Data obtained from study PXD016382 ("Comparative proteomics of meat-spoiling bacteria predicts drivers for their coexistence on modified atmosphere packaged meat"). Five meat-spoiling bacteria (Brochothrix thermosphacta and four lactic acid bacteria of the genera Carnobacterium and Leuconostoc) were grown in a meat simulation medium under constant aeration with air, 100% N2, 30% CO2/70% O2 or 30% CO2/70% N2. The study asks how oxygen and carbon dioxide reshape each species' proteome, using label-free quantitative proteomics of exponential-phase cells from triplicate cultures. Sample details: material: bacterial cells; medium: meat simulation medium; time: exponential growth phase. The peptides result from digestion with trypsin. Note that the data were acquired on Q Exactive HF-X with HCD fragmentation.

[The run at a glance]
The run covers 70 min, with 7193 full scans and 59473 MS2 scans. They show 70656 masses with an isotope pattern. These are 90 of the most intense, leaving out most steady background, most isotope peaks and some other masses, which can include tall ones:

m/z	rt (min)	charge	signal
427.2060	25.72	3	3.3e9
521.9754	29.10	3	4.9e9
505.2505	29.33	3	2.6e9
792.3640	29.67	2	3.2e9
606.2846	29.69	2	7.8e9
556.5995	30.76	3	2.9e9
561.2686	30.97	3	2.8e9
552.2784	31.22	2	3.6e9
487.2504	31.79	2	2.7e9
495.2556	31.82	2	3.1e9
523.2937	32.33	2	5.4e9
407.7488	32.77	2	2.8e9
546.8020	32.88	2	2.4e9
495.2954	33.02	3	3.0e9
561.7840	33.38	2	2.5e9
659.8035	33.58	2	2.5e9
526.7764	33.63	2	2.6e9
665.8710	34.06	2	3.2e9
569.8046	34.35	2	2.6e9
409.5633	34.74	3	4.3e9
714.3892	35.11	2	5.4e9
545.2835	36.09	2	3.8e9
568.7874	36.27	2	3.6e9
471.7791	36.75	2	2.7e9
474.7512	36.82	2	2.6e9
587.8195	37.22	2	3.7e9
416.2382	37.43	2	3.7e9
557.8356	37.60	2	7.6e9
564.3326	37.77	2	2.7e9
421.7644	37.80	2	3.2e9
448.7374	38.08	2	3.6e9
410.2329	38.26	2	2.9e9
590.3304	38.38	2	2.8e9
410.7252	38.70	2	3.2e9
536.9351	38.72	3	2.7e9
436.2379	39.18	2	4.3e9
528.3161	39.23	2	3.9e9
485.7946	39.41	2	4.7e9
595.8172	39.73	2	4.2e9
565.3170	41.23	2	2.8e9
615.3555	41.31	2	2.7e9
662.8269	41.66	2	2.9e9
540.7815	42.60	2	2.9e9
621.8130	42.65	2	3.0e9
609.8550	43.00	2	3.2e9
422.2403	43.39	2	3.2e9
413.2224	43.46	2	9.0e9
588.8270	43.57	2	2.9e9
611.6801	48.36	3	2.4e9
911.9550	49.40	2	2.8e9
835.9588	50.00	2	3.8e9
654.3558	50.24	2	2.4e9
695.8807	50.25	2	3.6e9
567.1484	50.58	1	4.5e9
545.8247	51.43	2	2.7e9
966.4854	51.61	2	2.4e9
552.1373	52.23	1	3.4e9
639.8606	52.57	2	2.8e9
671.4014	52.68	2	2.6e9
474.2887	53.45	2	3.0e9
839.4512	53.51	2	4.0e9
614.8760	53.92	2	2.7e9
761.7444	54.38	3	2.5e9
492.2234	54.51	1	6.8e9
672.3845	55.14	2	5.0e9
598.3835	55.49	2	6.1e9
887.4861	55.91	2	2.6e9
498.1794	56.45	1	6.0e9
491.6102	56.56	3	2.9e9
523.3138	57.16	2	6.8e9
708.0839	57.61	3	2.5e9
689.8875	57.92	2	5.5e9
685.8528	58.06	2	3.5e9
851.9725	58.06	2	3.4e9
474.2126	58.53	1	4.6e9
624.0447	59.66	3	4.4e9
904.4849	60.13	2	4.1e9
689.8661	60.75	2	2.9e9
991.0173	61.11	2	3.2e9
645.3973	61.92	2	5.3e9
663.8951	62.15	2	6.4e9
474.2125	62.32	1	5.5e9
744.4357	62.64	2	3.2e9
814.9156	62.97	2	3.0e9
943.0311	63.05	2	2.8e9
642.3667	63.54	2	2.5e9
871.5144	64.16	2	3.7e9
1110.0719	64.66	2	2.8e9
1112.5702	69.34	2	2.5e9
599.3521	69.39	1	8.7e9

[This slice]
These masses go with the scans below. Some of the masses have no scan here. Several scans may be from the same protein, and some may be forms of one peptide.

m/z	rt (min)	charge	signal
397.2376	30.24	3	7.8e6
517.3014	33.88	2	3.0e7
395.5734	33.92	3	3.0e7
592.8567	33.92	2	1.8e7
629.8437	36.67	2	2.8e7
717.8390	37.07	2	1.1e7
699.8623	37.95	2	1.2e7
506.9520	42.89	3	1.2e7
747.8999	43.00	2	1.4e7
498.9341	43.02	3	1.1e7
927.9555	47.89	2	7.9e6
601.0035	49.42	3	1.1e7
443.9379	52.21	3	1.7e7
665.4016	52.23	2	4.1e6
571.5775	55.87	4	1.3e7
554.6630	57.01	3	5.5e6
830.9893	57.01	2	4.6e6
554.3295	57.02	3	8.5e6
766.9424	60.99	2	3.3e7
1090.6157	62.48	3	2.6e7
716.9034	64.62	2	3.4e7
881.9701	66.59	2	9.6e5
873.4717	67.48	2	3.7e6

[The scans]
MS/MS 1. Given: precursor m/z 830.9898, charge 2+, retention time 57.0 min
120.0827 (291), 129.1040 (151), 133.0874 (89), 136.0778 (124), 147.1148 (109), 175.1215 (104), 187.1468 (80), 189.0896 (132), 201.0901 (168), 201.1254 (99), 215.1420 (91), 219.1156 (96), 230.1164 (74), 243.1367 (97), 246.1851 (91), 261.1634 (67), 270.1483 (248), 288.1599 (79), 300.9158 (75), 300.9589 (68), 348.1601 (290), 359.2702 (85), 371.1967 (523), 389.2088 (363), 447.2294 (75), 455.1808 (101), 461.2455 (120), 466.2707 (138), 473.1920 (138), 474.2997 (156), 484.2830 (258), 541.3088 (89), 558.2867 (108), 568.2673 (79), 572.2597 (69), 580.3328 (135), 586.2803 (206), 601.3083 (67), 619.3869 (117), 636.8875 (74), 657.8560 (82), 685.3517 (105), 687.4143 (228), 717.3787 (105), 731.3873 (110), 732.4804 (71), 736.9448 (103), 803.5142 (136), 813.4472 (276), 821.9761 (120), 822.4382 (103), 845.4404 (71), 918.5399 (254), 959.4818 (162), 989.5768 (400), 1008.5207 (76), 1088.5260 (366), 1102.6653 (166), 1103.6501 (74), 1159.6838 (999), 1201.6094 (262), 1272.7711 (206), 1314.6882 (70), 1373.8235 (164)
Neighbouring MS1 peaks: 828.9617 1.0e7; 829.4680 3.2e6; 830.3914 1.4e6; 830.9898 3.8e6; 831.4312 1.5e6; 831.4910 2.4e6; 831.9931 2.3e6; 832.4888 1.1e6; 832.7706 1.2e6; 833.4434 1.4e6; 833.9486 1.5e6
What it could be:
- STVTIGLADALSSLGKK	very high
Protein: Formate--tetrahydrofolate ligase (fhs, A0A7Z8CX79)
Labelled peaks: y1-H2O (129.1040); y1 (147.1148); TI-CO internal (187.1468); b2 (189.0896); TV internal (201.1254); TI internal (215.1420); b3-H2O (270.1483); b3 (288.1599); b4-H2O (371.1967); b4 (389.2088); b5-H2O (484.2830); b6-H2O (541.3088); y6 (619.3869); y13^2+ (636.8875); y14^2+ (687.4143); y15^2+ (736.9448); y8 (803.5142); y9 (918.5399); y10 (989.5768); y11 (1102.6653); y12 (1159.6838); y13 (1272.7711); y14 (1373.8235)

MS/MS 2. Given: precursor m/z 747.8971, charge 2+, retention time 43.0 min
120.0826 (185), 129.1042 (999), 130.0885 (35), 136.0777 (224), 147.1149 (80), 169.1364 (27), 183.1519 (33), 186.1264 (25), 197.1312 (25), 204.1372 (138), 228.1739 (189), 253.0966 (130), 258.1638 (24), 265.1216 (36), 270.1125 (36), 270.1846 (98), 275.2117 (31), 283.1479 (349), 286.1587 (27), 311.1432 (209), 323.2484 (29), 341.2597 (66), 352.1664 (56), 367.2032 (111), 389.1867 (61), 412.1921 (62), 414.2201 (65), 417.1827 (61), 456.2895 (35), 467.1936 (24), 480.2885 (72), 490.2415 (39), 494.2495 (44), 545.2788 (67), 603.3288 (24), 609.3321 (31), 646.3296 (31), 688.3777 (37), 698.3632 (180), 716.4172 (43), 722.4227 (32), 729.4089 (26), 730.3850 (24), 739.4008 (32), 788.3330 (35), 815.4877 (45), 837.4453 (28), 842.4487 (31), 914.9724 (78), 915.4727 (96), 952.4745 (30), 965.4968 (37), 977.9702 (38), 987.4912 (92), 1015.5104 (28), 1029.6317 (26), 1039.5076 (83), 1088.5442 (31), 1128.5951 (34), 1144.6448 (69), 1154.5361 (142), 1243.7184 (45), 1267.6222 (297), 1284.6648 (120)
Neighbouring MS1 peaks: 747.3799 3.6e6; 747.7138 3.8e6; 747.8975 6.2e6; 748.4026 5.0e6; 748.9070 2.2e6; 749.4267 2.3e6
What it could be:
- VKLDSDDLELYGK	very high
Protein: Formate--tetrahydrofolate ligase (fhs, A0A7Z8CX79)
Labelled peaks: y1-H2O (129.1042); y1-NH3 (130.0885); immonium Y (136.0777); y1 (147.1149); y2-H2O (186.1264); y2 (204.1372); b2 (228.1739); b3-H2O (323.2484); b3 (341.2597); y3 (367.2032); b4 (456.2895); y4 (480.2885); y5 (609.3321); b11^2+ (646.3296); y12^2+ (698.3632); y6 (722.4227); y7 (837.4453); y8 (952.4745); b9 (1015.5104); y9 (1039.5076); b10 (1128.5951); y10 (1154.5361); y11 (1267.6222)
Further peaks fit a co-eluting peptide: DHVDTLVIISNNR (2+, m/z 748.41): b2 (253.0966); b3 (352.1664); b4 (467.1936); y4 (490.2415); y5 (603.3288); y6 (716.4172); y7 (815.4877); y10 (1144.6448); y11 (1243.7184)

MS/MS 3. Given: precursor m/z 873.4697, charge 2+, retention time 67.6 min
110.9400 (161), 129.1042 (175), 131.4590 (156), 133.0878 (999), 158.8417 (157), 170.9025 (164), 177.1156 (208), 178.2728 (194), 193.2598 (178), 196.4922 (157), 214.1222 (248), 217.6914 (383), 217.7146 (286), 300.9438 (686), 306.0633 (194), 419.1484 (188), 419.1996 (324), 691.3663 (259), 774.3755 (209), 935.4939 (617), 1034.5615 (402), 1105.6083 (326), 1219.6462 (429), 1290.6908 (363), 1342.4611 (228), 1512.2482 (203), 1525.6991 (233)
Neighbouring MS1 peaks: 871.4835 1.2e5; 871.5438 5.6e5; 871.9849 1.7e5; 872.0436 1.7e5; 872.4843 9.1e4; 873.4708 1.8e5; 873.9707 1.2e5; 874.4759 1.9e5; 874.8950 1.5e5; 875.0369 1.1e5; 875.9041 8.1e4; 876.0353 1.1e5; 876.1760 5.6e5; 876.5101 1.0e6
What it could be:
- GGVELANAVLMAIESGSK	high
Protein: Formate--tetrahydrofolate ligase (fhs, A0A7Z8CX79)
Labelled peaks: y1-H2O (129.1042); b3 (214.1222); y7 (691.3663); y9 (935.4939); y10 (1034.5615); y11 (1105.6083); y12 (1219.6462); y13 (1290.6908)

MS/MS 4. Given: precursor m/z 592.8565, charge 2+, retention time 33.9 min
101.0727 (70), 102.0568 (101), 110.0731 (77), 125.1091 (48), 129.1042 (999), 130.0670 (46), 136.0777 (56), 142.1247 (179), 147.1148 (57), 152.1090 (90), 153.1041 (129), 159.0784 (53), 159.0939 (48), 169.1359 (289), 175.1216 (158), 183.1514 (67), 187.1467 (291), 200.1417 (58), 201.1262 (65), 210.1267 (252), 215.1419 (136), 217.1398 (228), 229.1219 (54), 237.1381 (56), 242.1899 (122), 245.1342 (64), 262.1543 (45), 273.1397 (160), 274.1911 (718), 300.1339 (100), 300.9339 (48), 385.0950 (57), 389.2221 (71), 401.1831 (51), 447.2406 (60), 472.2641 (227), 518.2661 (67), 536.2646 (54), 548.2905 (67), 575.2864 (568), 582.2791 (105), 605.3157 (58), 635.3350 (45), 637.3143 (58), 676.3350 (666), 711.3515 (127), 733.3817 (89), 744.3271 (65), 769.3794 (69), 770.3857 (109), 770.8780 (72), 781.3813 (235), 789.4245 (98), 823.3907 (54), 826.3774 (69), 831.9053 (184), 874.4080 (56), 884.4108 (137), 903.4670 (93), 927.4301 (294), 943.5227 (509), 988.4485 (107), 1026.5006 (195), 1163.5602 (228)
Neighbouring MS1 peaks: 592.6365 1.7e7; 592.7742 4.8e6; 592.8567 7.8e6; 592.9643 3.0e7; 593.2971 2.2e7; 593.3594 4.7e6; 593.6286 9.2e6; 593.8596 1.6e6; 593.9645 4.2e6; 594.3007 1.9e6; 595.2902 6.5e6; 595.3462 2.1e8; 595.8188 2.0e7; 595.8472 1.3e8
What it could be:
- LKPIQEISEK	moderate
Protein: Formate--tetrahydrofolate ligase (fhs, A0A7Z8CX79), if the peptide is right
Labelled peaks: immonium Q (101.0727); immonium E (102.0568); y1-H2O (129.1042); y1 (147.1148); b2 (242.1899); y8^2+ (472.2641); y5 (605.3157); y6 (733.3817); y8 (943.5227)
Further peaks fit a co-eluting peptide: LMKENEENLTGEDVR (3+, m/z 592.96): y1 (175.1216); b2 (245.1342); y2 (274.1911); y3 (389.2221); y4 (518.2661); y5 (575.2864); y6 (676.3350); y7 (789.4245); b7 (874.4080); y8 (903.4670); b8 (988.4485)

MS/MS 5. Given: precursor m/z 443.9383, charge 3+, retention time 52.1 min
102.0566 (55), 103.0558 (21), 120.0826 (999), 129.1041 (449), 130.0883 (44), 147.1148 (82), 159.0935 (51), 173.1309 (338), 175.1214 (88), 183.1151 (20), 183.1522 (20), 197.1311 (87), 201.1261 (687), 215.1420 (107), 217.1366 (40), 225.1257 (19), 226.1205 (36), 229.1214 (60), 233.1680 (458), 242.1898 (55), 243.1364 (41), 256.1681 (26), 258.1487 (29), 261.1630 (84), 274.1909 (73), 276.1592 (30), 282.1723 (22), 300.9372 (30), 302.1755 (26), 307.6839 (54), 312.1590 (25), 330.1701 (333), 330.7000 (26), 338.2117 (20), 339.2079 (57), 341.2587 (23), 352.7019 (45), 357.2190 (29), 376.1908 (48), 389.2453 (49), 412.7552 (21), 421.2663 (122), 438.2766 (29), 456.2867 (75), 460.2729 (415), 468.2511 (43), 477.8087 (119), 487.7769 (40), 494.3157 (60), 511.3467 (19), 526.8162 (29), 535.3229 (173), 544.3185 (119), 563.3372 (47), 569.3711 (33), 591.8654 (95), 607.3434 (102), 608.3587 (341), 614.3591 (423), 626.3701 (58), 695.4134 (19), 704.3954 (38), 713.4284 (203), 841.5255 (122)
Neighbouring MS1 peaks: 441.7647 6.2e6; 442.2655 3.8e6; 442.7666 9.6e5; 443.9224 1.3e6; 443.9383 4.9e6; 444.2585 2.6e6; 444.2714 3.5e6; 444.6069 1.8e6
What it could be:
- FLDIKVPQLEK	very high
Protein: Formate--tetrahydrofolate ligase (fhs, A0A7Z8CX79)
Labelled peaks: immonium E (102.0566); immonium F (120.0826); y1-H2O (129.1041); y1-NH3 (130.0883); y1 (147.1148); VP internal (197.1311); LD-CO internal (201.1261); LE-CO internal (215.1420); LE-H2O internal (225.1257); PQ internal (226.1205); LD internal (229.1214); a2 (233.1680); IK internal (242.1898); LE internal (243.1364); y2-H2O (258.1487); b2 (261.1630); y2 (276.1592); y5^2+ (307.6839); PQL internal (339.2079); IKV internal (341.2587); y6^2+ (357.2190); b3 (376.1908); y3 (389.2453); y7-NH3^2+ (412.7552); y7^2+ (421.2663); VPQL internal (438.2766); DIKV internal (456.2867); PQLE internal (468.2511); y8^2+ (477.8087); y9^2+ (535.3229); y10^2+ (591.8654); y5 (614.3591); y6-H2O (695.4134); y6 (713.4284); y7 (841.5255)

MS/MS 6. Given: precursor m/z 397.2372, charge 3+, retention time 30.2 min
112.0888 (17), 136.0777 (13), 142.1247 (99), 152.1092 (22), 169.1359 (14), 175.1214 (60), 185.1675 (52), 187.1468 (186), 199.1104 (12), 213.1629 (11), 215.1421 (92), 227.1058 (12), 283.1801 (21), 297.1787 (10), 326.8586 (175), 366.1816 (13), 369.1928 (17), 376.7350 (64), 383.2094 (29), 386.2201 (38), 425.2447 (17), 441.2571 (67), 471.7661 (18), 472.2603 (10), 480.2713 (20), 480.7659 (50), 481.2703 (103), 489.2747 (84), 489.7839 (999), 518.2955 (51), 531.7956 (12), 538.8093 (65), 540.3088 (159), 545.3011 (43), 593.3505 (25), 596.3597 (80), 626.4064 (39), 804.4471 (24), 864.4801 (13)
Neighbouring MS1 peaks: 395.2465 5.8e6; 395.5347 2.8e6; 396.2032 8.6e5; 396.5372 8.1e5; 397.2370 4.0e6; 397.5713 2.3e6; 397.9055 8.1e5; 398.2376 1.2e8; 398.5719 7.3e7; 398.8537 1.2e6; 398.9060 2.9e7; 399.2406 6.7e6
What it could be:
- IVQQIYGGRR	high
Protein: Formate--tetrahydrofolate ligase (fhs, A0A7Z8CX79)
Labelled peaks: immonium R-NH3 (112.0888); immonium Y (136.0777); y1 (175.1214); a2 (185.1675); b2 (213.1629); y7^2+ (425.2447); y8-NH3^2+ (480.7659); y8^2+ (489.2747); y9^2+ (538.8093)

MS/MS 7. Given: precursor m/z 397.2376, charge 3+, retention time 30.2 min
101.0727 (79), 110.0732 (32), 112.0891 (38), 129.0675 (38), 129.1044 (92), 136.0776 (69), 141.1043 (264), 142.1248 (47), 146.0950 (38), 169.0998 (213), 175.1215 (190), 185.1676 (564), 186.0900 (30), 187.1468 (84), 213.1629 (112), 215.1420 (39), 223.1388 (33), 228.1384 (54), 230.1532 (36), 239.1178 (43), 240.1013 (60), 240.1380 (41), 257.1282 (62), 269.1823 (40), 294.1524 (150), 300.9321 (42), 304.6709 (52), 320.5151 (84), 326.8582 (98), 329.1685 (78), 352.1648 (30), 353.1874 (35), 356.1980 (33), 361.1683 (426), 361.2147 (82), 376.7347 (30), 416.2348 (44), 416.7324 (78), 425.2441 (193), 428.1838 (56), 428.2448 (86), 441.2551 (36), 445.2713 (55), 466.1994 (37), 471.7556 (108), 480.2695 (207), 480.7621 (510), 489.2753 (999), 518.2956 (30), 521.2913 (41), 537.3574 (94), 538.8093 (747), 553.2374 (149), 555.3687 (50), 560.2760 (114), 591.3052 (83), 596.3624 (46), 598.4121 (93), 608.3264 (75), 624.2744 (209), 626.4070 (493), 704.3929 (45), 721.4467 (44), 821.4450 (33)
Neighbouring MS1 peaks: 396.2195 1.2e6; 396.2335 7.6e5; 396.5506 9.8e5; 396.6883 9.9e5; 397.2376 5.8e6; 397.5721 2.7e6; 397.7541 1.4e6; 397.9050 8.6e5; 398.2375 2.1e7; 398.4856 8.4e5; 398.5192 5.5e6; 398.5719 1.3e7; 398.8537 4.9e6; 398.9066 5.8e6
The same precursor as scan 6 and at about the same time. The peaks in common include scan 6's b2, y1, y7^2+, y8^2+ and y9^2+.
What it could be:
- IVQQIYGGRR	very high
Protein: Formate--tetrahydrofolate ligase (fhs, A0A7Z8CX79)
Labelled peaks: immonium Q (101.0727); immonium R-NH3 (112.0891); immonium Y (136.0776); y1 (175.1215); a2 (185.1676); b2 (213.1629); y4^2+ (223.1388); VQ internal (228.1384); QQ internal (257.1282); y5^2+ (304.6709); VQQ internal (356.1980); y6^2+ (361.2147); y7-NH3^2+ (416.7324); y7^2+ (425.2441); y4-NH3 (428.2448); y4 (445.2713); y8-NH3^2+ (480.7621); y8^2+ (489.2753); y9^2+ (538.8093); y5-NH3 (591.3052); y6-NH3 (704.3929)

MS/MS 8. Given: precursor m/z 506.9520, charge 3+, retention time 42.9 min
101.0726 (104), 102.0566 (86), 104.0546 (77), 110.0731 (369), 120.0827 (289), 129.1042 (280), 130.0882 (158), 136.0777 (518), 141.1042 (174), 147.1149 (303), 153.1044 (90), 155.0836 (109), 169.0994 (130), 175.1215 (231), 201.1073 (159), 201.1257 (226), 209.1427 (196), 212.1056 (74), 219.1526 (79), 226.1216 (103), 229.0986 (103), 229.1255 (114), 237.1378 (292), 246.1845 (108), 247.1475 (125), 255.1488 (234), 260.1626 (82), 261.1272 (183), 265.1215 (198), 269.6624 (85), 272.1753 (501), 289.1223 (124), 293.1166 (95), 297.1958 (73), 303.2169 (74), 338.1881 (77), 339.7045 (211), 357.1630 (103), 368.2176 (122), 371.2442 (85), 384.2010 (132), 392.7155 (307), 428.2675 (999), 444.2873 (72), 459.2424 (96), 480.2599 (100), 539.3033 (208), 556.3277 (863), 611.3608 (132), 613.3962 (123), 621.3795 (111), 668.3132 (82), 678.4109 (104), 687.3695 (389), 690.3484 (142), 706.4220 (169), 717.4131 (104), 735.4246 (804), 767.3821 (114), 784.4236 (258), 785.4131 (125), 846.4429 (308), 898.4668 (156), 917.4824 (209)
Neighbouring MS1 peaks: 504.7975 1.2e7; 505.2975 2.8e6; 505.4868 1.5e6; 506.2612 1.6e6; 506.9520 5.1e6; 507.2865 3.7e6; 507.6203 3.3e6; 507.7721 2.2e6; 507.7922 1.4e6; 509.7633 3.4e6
What it could be:
- HVTIGLGGPMQGVPR	very high
Protein: Formate--tetrahydrofolate ligase (fhs, A0A7Z8CX79)
Labelled peaks: immonium Q (101.0726); immonium M (104.0546); immonium H (110.0731); GP internal (155.0836); y1 (175.1215); VT internal (201.1257); a2 (209.1427); GGP internal (212.1056); b2 (237.1378); y2-NH3 (255.1488); y2 (272.1753); b3 (338.1881); b7^2+ (339.7045); PMQ internal (357.1630); b8^2+ (368.2176); y3 (371.2442); y7-NH3^2+ (384.2010); y7^2+ (392.7155); y4 (428.2675); y5-NH3 (539.3033); y5 (556.3277); b6 (621.3795); y6 (687.3695); b8-H2O (717.4131); b8 (735.4246); y7 (784.4236); y9 (898.4668)

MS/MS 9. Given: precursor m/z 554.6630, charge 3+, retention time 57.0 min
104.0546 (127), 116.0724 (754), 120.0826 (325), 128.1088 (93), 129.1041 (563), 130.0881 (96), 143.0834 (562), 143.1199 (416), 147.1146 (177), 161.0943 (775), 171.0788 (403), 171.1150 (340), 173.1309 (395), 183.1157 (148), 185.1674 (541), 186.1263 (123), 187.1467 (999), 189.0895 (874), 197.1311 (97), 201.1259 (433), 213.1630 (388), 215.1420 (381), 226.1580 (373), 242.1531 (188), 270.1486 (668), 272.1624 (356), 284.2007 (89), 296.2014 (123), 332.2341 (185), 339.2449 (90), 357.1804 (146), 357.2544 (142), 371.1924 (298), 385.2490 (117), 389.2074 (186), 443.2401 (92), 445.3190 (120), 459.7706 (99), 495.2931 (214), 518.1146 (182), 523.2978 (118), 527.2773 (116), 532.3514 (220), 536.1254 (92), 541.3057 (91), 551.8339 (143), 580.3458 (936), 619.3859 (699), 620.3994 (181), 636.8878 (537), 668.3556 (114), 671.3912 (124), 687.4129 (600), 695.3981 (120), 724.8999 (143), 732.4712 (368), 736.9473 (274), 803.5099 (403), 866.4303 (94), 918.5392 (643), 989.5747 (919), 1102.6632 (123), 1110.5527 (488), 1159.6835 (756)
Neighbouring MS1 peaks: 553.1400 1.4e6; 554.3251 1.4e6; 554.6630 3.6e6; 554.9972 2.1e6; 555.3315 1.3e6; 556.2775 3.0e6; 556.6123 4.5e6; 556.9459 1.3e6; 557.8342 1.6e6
What it could be:
- STVTIGLADALSSLGKK selected as M+1	very high
Protein: Formate--tetrahydrofolate ligase (fhs, A0A7Z8CX79)
Labelled peaks: y1-H2O (129.1041); y1-NH3 (130.0881); IG-CO internal (143.1199); y1 (147.1146); a2 (161.0943); b2-H2O (171.0788); IG internal (171.1150); TV-CO internal (173.1309); TV-H2O internal (183.1157); GK internal (186.1263); TI-CO internal (187.1467); b2 (189.0895); TI-H2O internal (197.1311); TV internal (201.1259); TI internal (215.1420); GLA internal (242.1531); b3-H2O (270.1486); TIG internal (272.1624); IGL internal (284.2007); y3 (332.2341); GLAD internal (357.1804); TIGL internal (385.2490); b4 (389.2074); y4 (445.3190); y9^2+ (459.7706); y10^2+ (495.2931); y5 (532.3514); b6-H2O (541.3057); y11^2+ (551.8339); y12^2+ (580.3458); y6 (619.3859); y13^2+ (636.8878); y14^2+ (687.4129); y7 (732.4712); y15^2+ (736.9473); y8 (803.5099); y9 (918.5392); y10 (989.5747); y11 (1102.6632); y12 (1159.6835)

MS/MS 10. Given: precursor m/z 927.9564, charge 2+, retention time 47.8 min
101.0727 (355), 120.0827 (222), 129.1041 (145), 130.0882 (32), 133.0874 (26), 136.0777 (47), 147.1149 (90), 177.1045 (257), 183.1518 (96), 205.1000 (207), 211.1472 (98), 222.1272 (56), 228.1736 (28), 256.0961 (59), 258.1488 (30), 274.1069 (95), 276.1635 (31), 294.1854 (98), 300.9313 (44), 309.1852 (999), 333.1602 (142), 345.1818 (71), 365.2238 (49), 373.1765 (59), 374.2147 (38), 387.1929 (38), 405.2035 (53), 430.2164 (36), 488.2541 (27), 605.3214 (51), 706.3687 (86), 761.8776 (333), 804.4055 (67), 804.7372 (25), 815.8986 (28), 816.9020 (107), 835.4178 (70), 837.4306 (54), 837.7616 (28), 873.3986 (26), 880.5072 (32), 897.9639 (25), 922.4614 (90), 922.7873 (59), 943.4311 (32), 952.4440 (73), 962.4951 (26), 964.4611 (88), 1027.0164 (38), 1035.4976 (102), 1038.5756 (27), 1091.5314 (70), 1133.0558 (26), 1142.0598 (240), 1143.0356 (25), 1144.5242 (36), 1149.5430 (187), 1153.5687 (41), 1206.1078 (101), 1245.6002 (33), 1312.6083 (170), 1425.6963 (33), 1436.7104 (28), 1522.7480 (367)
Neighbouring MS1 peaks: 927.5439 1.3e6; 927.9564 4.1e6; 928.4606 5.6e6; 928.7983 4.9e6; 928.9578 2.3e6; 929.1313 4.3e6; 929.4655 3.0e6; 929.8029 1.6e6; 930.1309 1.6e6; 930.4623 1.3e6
What it could be:
- GFQPLYNAEETSIEEK	very high
Protein: Formate--tetrahydrofolate ligase (fhs, A0A7Z8CX79)
Labelled peaks: immonium Q (101.0727); immonium F (120.0827); y1-H2O (129.1041); y1-NH3 (130.0882); immonium Y (136.0777); y1 (147.1149); a2 (177.1045); PL-CO internal (183.1518); b2 (205.1000); PL internal (211.1472); y2-H2O (258.1488); b3 (333.1602); PLY internal (374.2147); y3-H2O (387.1929); y3 (405.2035); b4 (430.2164); PLYN internal (488.2541); y5 (605.3214); b6 (706.3687); y13^2+ (761.8776); y14-H2O^2+ (816.9020); y7 (835.4178); y8 (964.4611); y9 (1035.4976); b10 (1149.5430); y11 (1312.6083); y12 (1425.6963); y13 (1522.7480)
Further peaks fit a co-eluting peptide: GTDVKTEEETTRPADDSAPFASLAFK (3+, m/z 928.46): b3 (274.1069); y2 (294.1854); y3 (365.2238); b4 (373.1765); y8 (880.5072); y10 (1038.5756)

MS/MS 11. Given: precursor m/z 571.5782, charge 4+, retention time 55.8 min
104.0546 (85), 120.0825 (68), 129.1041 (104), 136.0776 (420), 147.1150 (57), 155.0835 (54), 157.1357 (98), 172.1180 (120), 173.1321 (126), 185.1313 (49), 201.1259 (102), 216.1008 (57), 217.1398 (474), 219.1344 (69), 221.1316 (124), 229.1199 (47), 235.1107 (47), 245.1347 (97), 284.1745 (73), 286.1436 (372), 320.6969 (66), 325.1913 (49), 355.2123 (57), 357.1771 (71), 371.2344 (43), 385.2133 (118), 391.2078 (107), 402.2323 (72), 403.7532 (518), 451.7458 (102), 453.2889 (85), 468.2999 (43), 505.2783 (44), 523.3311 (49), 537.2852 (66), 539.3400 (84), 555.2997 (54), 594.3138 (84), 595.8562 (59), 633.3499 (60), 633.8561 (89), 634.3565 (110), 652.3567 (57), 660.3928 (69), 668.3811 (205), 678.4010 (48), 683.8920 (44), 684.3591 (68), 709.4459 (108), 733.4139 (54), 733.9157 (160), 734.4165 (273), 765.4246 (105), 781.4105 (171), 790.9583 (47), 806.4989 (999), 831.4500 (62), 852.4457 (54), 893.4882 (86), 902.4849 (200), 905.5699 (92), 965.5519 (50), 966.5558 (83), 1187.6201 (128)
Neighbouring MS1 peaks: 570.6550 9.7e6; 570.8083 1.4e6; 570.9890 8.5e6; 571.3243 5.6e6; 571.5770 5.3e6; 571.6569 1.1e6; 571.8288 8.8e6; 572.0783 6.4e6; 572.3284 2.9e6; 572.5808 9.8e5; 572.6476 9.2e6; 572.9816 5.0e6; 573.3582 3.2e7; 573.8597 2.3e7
What it could be:
- ALKMHGGISKDQLATENVAAVK selected as M+2	low
Protein: Formate--tetrahydrofolate ligase (fhs, A0A7Z8CX79), if the peptide is right
Labelled peaks: immonium M (104.0546); y1 (147.1150); a2 (157.1357); y9^2+ (451.7458); y8 (831.4500); y9 (902.4849)

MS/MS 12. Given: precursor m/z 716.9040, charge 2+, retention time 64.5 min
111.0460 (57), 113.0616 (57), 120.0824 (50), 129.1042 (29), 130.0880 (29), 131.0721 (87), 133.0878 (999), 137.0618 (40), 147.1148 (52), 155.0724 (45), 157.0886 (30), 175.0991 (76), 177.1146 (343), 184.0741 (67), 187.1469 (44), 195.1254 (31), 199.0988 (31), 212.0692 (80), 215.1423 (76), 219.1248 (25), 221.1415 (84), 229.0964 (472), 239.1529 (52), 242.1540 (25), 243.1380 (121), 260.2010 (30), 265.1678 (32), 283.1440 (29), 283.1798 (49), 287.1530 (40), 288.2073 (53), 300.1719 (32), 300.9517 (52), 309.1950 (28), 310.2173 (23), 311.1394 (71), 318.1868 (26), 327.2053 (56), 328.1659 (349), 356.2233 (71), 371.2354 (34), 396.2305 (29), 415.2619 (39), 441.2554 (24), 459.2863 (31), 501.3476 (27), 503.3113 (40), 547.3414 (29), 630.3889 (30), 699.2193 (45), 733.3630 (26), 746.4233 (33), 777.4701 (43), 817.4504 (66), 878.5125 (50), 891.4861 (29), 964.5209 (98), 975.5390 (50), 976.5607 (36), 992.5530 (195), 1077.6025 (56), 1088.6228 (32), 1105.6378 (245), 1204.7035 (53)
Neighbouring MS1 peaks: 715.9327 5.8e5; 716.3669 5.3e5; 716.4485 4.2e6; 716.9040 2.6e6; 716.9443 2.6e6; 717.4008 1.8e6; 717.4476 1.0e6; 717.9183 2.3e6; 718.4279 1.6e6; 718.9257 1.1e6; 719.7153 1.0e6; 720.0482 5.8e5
What it could be:
- NNVINTFEQLLK	very high
Protein: Glutamate 5-kinase (proB, A0AAW8RA44)
Labelled peaks: immonium F (120.0824); y1-H2O (129.1042); y1-NH3 (130.0880); y1 (147.1148); b2-NH3 (212.0692); b2 (229.0964); y2 (260.2010); a3 (300.1719); b3-NH3 (311.1394); NVI internal (327.2053); b3 (328.1659); b4 (441.2554); y4 (501.3476); y5 (630.3889); y6 (777.4701); y7 (878.5125); y8-NH3 (975.5390); y8 (992.5530); y9-NH3 (1088.6228); y9 (1105.6378); y10 (1204.7035)

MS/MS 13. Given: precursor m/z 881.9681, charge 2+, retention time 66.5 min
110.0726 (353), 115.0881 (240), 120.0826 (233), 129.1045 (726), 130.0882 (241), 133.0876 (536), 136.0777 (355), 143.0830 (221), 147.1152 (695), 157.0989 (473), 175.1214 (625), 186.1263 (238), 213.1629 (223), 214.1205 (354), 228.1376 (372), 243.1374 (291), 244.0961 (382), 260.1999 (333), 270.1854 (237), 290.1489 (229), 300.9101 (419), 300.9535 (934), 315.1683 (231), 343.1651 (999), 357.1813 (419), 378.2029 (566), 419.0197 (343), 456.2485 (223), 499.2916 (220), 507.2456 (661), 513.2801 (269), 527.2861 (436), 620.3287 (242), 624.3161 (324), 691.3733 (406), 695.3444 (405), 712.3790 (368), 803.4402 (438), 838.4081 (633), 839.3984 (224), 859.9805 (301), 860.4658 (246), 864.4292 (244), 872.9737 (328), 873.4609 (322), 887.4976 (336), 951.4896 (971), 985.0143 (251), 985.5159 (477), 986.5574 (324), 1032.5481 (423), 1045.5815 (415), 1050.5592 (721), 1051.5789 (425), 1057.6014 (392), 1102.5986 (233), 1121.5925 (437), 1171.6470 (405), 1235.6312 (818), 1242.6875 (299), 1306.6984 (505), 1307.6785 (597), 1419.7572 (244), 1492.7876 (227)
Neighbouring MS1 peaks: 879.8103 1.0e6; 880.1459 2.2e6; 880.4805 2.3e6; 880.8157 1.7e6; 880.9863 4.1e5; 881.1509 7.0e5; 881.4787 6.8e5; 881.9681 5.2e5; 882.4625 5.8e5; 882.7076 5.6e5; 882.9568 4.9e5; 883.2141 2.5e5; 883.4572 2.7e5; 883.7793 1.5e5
What it could be:
- GGVELANAVLM(ox)AIESGSK selected as M+1	very high
Protein: Formate--tetrahydrofolate ligase (fhs, A0A7Z8CX79)
Labelled peaks: y1-H2O (129.1045); y1-NH3 (130.0882); y1 (147.1152); a3 (186.1263); b3 (214.1205); a4 (315.1683); b4 (343.1651); y4 (378.2029); b5 (456.2485); a6 (499.2916); y5 (507.2456); b6 (527.2861); y6 (620.3287); y7 (691.3733); b8-NH3 (695.3444); b8 (712.3790); y8 (838.4081); y9 (951.4896); y10-CH4SO (986.5574); y10-H2O (1032.5481); y10 (1050.5592); y11-CH4SO (1057.6014); y11 (1121.5925); y12-CH4SO (1171.6470); y12 (1235.6312); y13-CH4SO (1242.6875); y13 (1306.6984); y14 (1419.7572)

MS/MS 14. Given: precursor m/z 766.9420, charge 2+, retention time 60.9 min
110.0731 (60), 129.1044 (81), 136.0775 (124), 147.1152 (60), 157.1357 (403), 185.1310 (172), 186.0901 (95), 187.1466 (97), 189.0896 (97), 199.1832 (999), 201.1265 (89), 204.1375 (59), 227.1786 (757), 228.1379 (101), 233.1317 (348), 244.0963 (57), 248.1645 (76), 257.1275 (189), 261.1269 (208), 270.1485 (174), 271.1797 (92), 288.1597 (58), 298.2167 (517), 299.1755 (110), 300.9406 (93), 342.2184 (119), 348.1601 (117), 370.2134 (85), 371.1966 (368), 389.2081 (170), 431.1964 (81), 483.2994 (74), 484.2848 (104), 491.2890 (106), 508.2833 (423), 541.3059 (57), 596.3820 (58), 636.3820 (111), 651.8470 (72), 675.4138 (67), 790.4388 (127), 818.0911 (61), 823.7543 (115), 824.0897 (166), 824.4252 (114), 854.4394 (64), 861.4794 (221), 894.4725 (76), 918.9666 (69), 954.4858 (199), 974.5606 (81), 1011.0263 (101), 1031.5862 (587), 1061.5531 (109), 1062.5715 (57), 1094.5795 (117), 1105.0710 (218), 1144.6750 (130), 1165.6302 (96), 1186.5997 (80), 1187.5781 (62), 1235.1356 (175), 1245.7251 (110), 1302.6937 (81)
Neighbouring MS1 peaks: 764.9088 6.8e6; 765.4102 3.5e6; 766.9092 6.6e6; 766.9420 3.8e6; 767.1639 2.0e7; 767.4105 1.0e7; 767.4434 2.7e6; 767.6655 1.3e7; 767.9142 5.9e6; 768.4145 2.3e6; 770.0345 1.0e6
Compared with scan 1, this peptide measures about 128.10 Da lighter. Shared peaks include scan 1's b2, b3, b4 and y1. Shifted by that mass: that scan's y6 to 491.2890 (y5 here), y8 to 675.4138 (y7 here), y9 to 790.4388 (y8 here), y10 to 861.4794 (y9 here), y11 to 974.5606 (y10 here).
What it could be:
- STVTIGLADALSSLGK	very high
Protein: Formate--tetrahydrofolate ligase (fhs, A0A7Z8CX79)
Labelled peaks: y1-H2O (129.1044); y1 (147.1152); b2 (189.0896); y2 (204.1375); b3-H2O (270.1485); b3 (288.1597); b4-H2O (371.1966); b4 (389.2081); b5-H2O (484.2848); y5 (491.2890); b6-H2O (541.3059); y7 (675.4138); y8 (790.4388); y9 (861.4794); y10 (974.5606); y11 (1031.5862); y12 (1144.6750); y13 (1245.7251)
Further peaks fit a co-eluting peptide: LIAIGGAPYSTLAEYLEHASIEEKPYTK (4+, m/z 766.91): b2 (227.1786); y2 (248.1645); b3 (298.2167); y4 (508.2833); b7 (596.3820); y5 (636.3820); y7 (894.4725); y10 (1165.6302); y11 (1302.6937)

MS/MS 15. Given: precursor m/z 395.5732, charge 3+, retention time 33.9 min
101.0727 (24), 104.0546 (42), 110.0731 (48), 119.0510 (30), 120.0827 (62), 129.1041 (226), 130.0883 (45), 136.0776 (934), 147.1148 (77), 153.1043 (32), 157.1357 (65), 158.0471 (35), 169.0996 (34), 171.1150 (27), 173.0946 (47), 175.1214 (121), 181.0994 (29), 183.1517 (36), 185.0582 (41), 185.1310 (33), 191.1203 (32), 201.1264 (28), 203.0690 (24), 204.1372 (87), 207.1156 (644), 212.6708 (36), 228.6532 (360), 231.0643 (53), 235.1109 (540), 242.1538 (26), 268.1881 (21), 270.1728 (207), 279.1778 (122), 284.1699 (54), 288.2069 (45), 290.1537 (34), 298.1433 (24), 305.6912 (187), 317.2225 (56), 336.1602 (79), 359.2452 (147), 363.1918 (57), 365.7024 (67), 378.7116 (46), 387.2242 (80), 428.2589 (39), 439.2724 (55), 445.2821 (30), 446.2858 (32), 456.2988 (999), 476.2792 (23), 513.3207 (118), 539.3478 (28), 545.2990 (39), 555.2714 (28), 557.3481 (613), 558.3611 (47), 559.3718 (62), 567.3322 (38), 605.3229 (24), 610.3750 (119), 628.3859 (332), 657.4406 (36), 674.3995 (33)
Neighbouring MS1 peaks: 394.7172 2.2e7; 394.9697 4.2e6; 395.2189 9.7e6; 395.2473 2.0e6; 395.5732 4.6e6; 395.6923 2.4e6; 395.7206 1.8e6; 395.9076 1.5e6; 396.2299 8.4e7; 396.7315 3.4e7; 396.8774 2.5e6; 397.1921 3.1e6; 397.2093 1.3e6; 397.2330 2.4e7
What it could be:
- LKPIQEISEK	low
Protein: Formate--tetrahydrofolate ligase (fhs, A0A7Z8CX79), if the peptide is right
Labelled peaks: y1-NH3 (130.0883); y1 (147.1148); y3-H2O^2+ (173.0946); y3 (363.1918); y4 (476.2792); y5 (605.3229)

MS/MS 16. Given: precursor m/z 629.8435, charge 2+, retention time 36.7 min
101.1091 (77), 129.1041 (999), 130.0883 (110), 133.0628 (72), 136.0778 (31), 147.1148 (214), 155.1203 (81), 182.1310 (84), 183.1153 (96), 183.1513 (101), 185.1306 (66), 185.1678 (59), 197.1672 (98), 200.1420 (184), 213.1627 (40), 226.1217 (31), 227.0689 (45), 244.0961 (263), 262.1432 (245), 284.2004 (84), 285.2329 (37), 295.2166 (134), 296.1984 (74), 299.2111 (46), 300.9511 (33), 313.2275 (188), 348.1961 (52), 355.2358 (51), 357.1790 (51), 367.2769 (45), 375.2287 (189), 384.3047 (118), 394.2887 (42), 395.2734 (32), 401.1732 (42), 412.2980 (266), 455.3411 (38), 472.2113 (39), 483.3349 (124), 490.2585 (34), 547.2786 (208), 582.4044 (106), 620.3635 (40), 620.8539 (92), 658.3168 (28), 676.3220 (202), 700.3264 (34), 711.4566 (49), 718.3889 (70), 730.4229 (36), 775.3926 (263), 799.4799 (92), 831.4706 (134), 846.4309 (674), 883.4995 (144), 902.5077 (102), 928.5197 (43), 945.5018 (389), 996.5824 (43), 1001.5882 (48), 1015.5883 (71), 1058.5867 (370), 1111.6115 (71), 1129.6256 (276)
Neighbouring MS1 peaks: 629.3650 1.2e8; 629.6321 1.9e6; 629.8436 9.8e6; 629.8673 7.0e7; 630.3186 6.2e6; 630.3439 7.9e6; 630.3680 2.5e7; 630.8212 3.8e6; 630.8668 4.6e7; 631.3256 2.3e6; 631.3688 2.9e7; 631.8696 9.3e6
What it could be:
- DQLATENVAAVK	high
Protein: Formate--tetrahydrofolate ligase (fhs, A0A7Z8CX79)
Labelled peaks: immonium K (101.1091); y1-H2O (129.1041); y1-NH3 (130.0883); y1 (147.1148); b2-NH3 (227.0689); b2 (244.0961); y3-H2O (299.2111); b3 (357.1790); b6 (658.3168); y7 (730.4229); y8 (831.4706); y9 (902.5077); y10 (1015.5883)
Further peaks fit a co-eluting peptide: KALVAVEGDIDK (2+, m/z 629.37): b2 (200.1420); y2 (262.1432); b3 (313.2275); y3 (375.2287); b4 (412.2980); b5 (483.3349); y4 (490.2585); y5 (547.2786); b6 (582.4044); y6 (676.3220); y7 (775.3926); y8 (846.4309); b9 (883.4995); y9 (945.5018); b10 (996.5824); y10 (1058.5867); b11 (1111.6115); y11 (1129.6256)

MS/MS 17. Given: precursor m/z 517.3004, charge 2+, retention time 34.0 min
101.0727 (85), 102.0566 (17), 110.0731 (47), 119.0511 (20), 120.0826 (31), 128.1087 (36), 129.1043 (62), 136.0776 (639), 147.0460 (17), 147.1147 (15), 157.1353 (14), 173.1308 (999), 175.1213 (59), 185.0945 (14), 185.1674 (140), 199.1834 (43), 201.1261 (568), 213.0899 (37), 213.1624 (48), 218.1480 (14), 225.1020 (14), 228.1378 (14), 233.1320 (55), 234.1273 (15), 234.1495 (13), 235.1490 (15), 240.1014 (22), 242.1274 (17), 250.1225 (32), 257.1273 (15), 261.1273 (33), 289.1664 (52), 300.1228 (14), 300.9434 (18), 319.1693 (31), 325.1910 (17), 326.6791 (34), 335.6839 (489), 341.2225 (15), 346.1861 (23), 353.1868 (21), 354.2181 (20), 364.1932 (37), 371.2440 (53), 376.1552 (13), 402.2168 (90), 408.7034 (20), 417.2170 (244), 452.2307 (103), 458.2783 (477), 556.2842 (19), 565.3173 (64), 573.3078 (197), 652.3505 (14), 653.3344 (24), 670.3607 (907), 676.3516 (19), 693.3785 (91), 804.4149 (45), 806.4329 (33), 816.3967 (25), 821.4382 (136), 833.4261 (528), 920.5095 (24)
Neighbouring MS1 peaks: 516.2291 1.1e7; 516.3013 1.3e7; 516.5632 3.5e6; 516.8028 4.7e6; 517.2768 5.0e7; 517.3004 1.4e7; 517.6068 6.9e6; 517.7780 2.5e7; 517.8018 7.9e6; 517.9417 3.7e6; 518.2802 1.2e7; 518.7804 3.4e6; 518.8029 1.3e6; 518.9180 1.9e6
Against scan 7, this peptide measures about 156.10 Da lighter. Shared peaks include scan 7's b2 and y1. Moved by the same mass: scan 7's y4 to 289.1664 (y3 here).
What it could be:
- IVQQIYGGR	very high
Protein: Formate--tetrahydrofolate ligase (fhs, A0A7Z8CX79)
Labelled peaks: immonium Q (101.0727); immonium Y (136.0776); y1 (175.1213); a2 (185.1674); b2 (213.1624); y3 (289.1664); b3 (341.2225); y4 (452.2307); y5 (565.3173); y6-NH3 (676.3516); y6 (693.3785); y7-NH3 (804.4149); y7 (821.4382); y8 (920.5095)

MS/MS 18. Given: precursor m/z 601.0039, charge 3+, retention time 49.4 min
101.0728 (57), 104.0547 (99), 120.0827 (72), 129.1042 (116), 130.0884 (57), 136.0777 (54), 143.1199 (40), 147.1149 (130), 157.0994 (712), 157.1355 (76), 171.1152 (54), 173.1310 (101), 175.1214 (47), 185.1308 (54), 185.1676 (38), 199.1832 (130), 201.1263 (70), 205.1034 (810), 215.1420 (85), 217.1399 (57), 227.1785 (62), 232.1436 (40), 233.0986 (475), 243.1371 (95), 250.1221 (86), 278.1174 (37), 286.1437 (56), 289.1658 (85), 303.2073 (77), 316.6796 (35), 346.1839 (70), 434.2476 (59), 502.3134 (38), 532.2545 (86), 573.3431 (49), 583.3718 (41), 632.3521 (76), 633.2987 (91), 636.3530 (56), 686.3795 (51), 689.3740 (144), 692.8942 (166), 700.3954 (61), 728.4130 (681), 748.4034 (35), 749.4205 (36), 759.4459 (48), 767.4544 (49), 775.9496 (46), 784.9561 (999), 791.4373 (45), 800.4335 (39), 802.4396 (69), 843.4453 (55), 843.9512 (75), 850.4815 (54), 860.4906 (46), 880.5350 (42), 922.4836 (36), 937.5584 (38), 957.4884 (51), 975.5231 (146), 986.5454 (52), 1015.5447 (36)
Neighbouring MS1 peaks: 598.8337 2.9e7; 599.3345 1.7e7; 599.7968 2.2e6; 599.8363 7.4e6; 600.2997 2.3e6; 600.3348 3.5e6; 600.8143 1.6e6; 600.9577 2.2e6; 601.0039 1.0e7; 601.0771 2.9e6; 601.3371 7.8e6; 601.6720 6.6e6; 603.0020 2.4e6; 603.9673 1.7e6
What it could be:
- TMIALREPSLGPTMGVK	very high
Protein: Formate--tetrahydrofolate ligase (fhs, A0A7Z8CX79)
Labelled peaks: immonium M (104.0547); y1-H2O (129.1042); y1-NH3 (130.0884); LG-CO internal (143.1199); y1 (147.1149); GV internal (157.0994); IA-CO internal (157.1355); LG internal (171.1152); SL-CO internal (173.1310); IA internal (185.1308); SL internal (201.1263); a2 (205.1034); b2 (233.0986); y3 (303.2073); y6^2+ (316.6796); b3 (346.1839); y4 (434.2476); y6 (632.3521); y12^2+ (636.3530); y7 (689.3740); y13^2+ (692.8942); y14^2+ (728.4130); y15-H2O^2+ (775.9496); y15^2+ (784.9561); y16^2+ (850.4815); y10 (986.5454)
Further peaks fit a co-eluting peptide: ILDTSVIIDGR (2+, m/z 601.35): y1 (175.1214); b2 (227.1785); y2 (232.1436); y5 (573.3431); y7 (759.4459); y8 (860.4906); y9 (975.5231)

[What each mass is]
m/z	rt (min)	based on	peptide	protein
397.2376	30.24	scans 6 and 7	IVQQIYGGRR	fhs
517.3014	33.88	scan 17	IVQQIYGGR	fhs
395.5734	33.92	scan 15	LKPIQEISEK (only a guess)	fhs, if the peptide is right
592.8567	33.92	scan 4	LKPIQEISEK (uncertain)	fhs, if the peptide is right
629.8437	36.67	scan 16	DQLATENVAAVK	fhs
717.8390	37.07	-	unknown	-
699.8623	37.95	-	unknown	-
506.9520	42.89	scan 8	HVTIGLGGPMQGVPR	fhs
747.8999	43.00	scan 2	VKLDSDDLELYGK	fhs
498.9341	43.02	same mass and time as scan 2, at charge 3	VKLDSDDLELYGK	fhs
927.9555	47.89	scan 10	GFQPLYNAEETSIEEK	fhs
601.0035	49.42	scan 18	TMIALREPSLGPTMGVK	fhs
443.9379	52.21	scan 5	FLDIKVPQLEK	fhs
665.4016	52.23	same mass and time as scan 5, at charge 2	FLDIKVPQLEK	fhs
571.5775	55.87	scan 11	ALKMHGGISKDQLATENVAAVK selected as M+2 (only a guess)	fhs, if the peptide is right
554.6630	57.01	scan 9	STVTIGLADALSSLGKK selected as M+1	fhs
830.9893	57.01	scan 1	STVTIGLADALSSLGKK	fhs
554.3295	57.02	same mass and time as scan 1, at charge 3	STVTIGLADALSSLGKK	fhs
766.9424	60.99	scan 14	STVTIGLADALSSLGK	fhs
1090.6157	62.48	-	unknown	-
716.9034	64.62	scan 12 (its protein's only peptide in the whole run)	NNVINTFEQLLK	proB (rests on one peptide)
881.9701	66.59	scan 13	GGVELANAVLM(ox)AIESGSK selected as M+1	fhs
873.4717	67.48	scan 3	GGVELANAVLMAIESGSK	fhs

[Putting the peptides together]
- Scans 1, 2, 3, 5, 6, 7, 8, 9, 10, 13, 14, 16, 17 and 18: 11 peptides of Formate--tetrahydrofolate ligase (fhs, A0A7Z8CX79). These scans cover residues 24-36, 73-106, 177-191, 311-321, 344-355, 416-449 and 453-462 of its 558 residues. Scans 4, 11 and 15 may belong here too.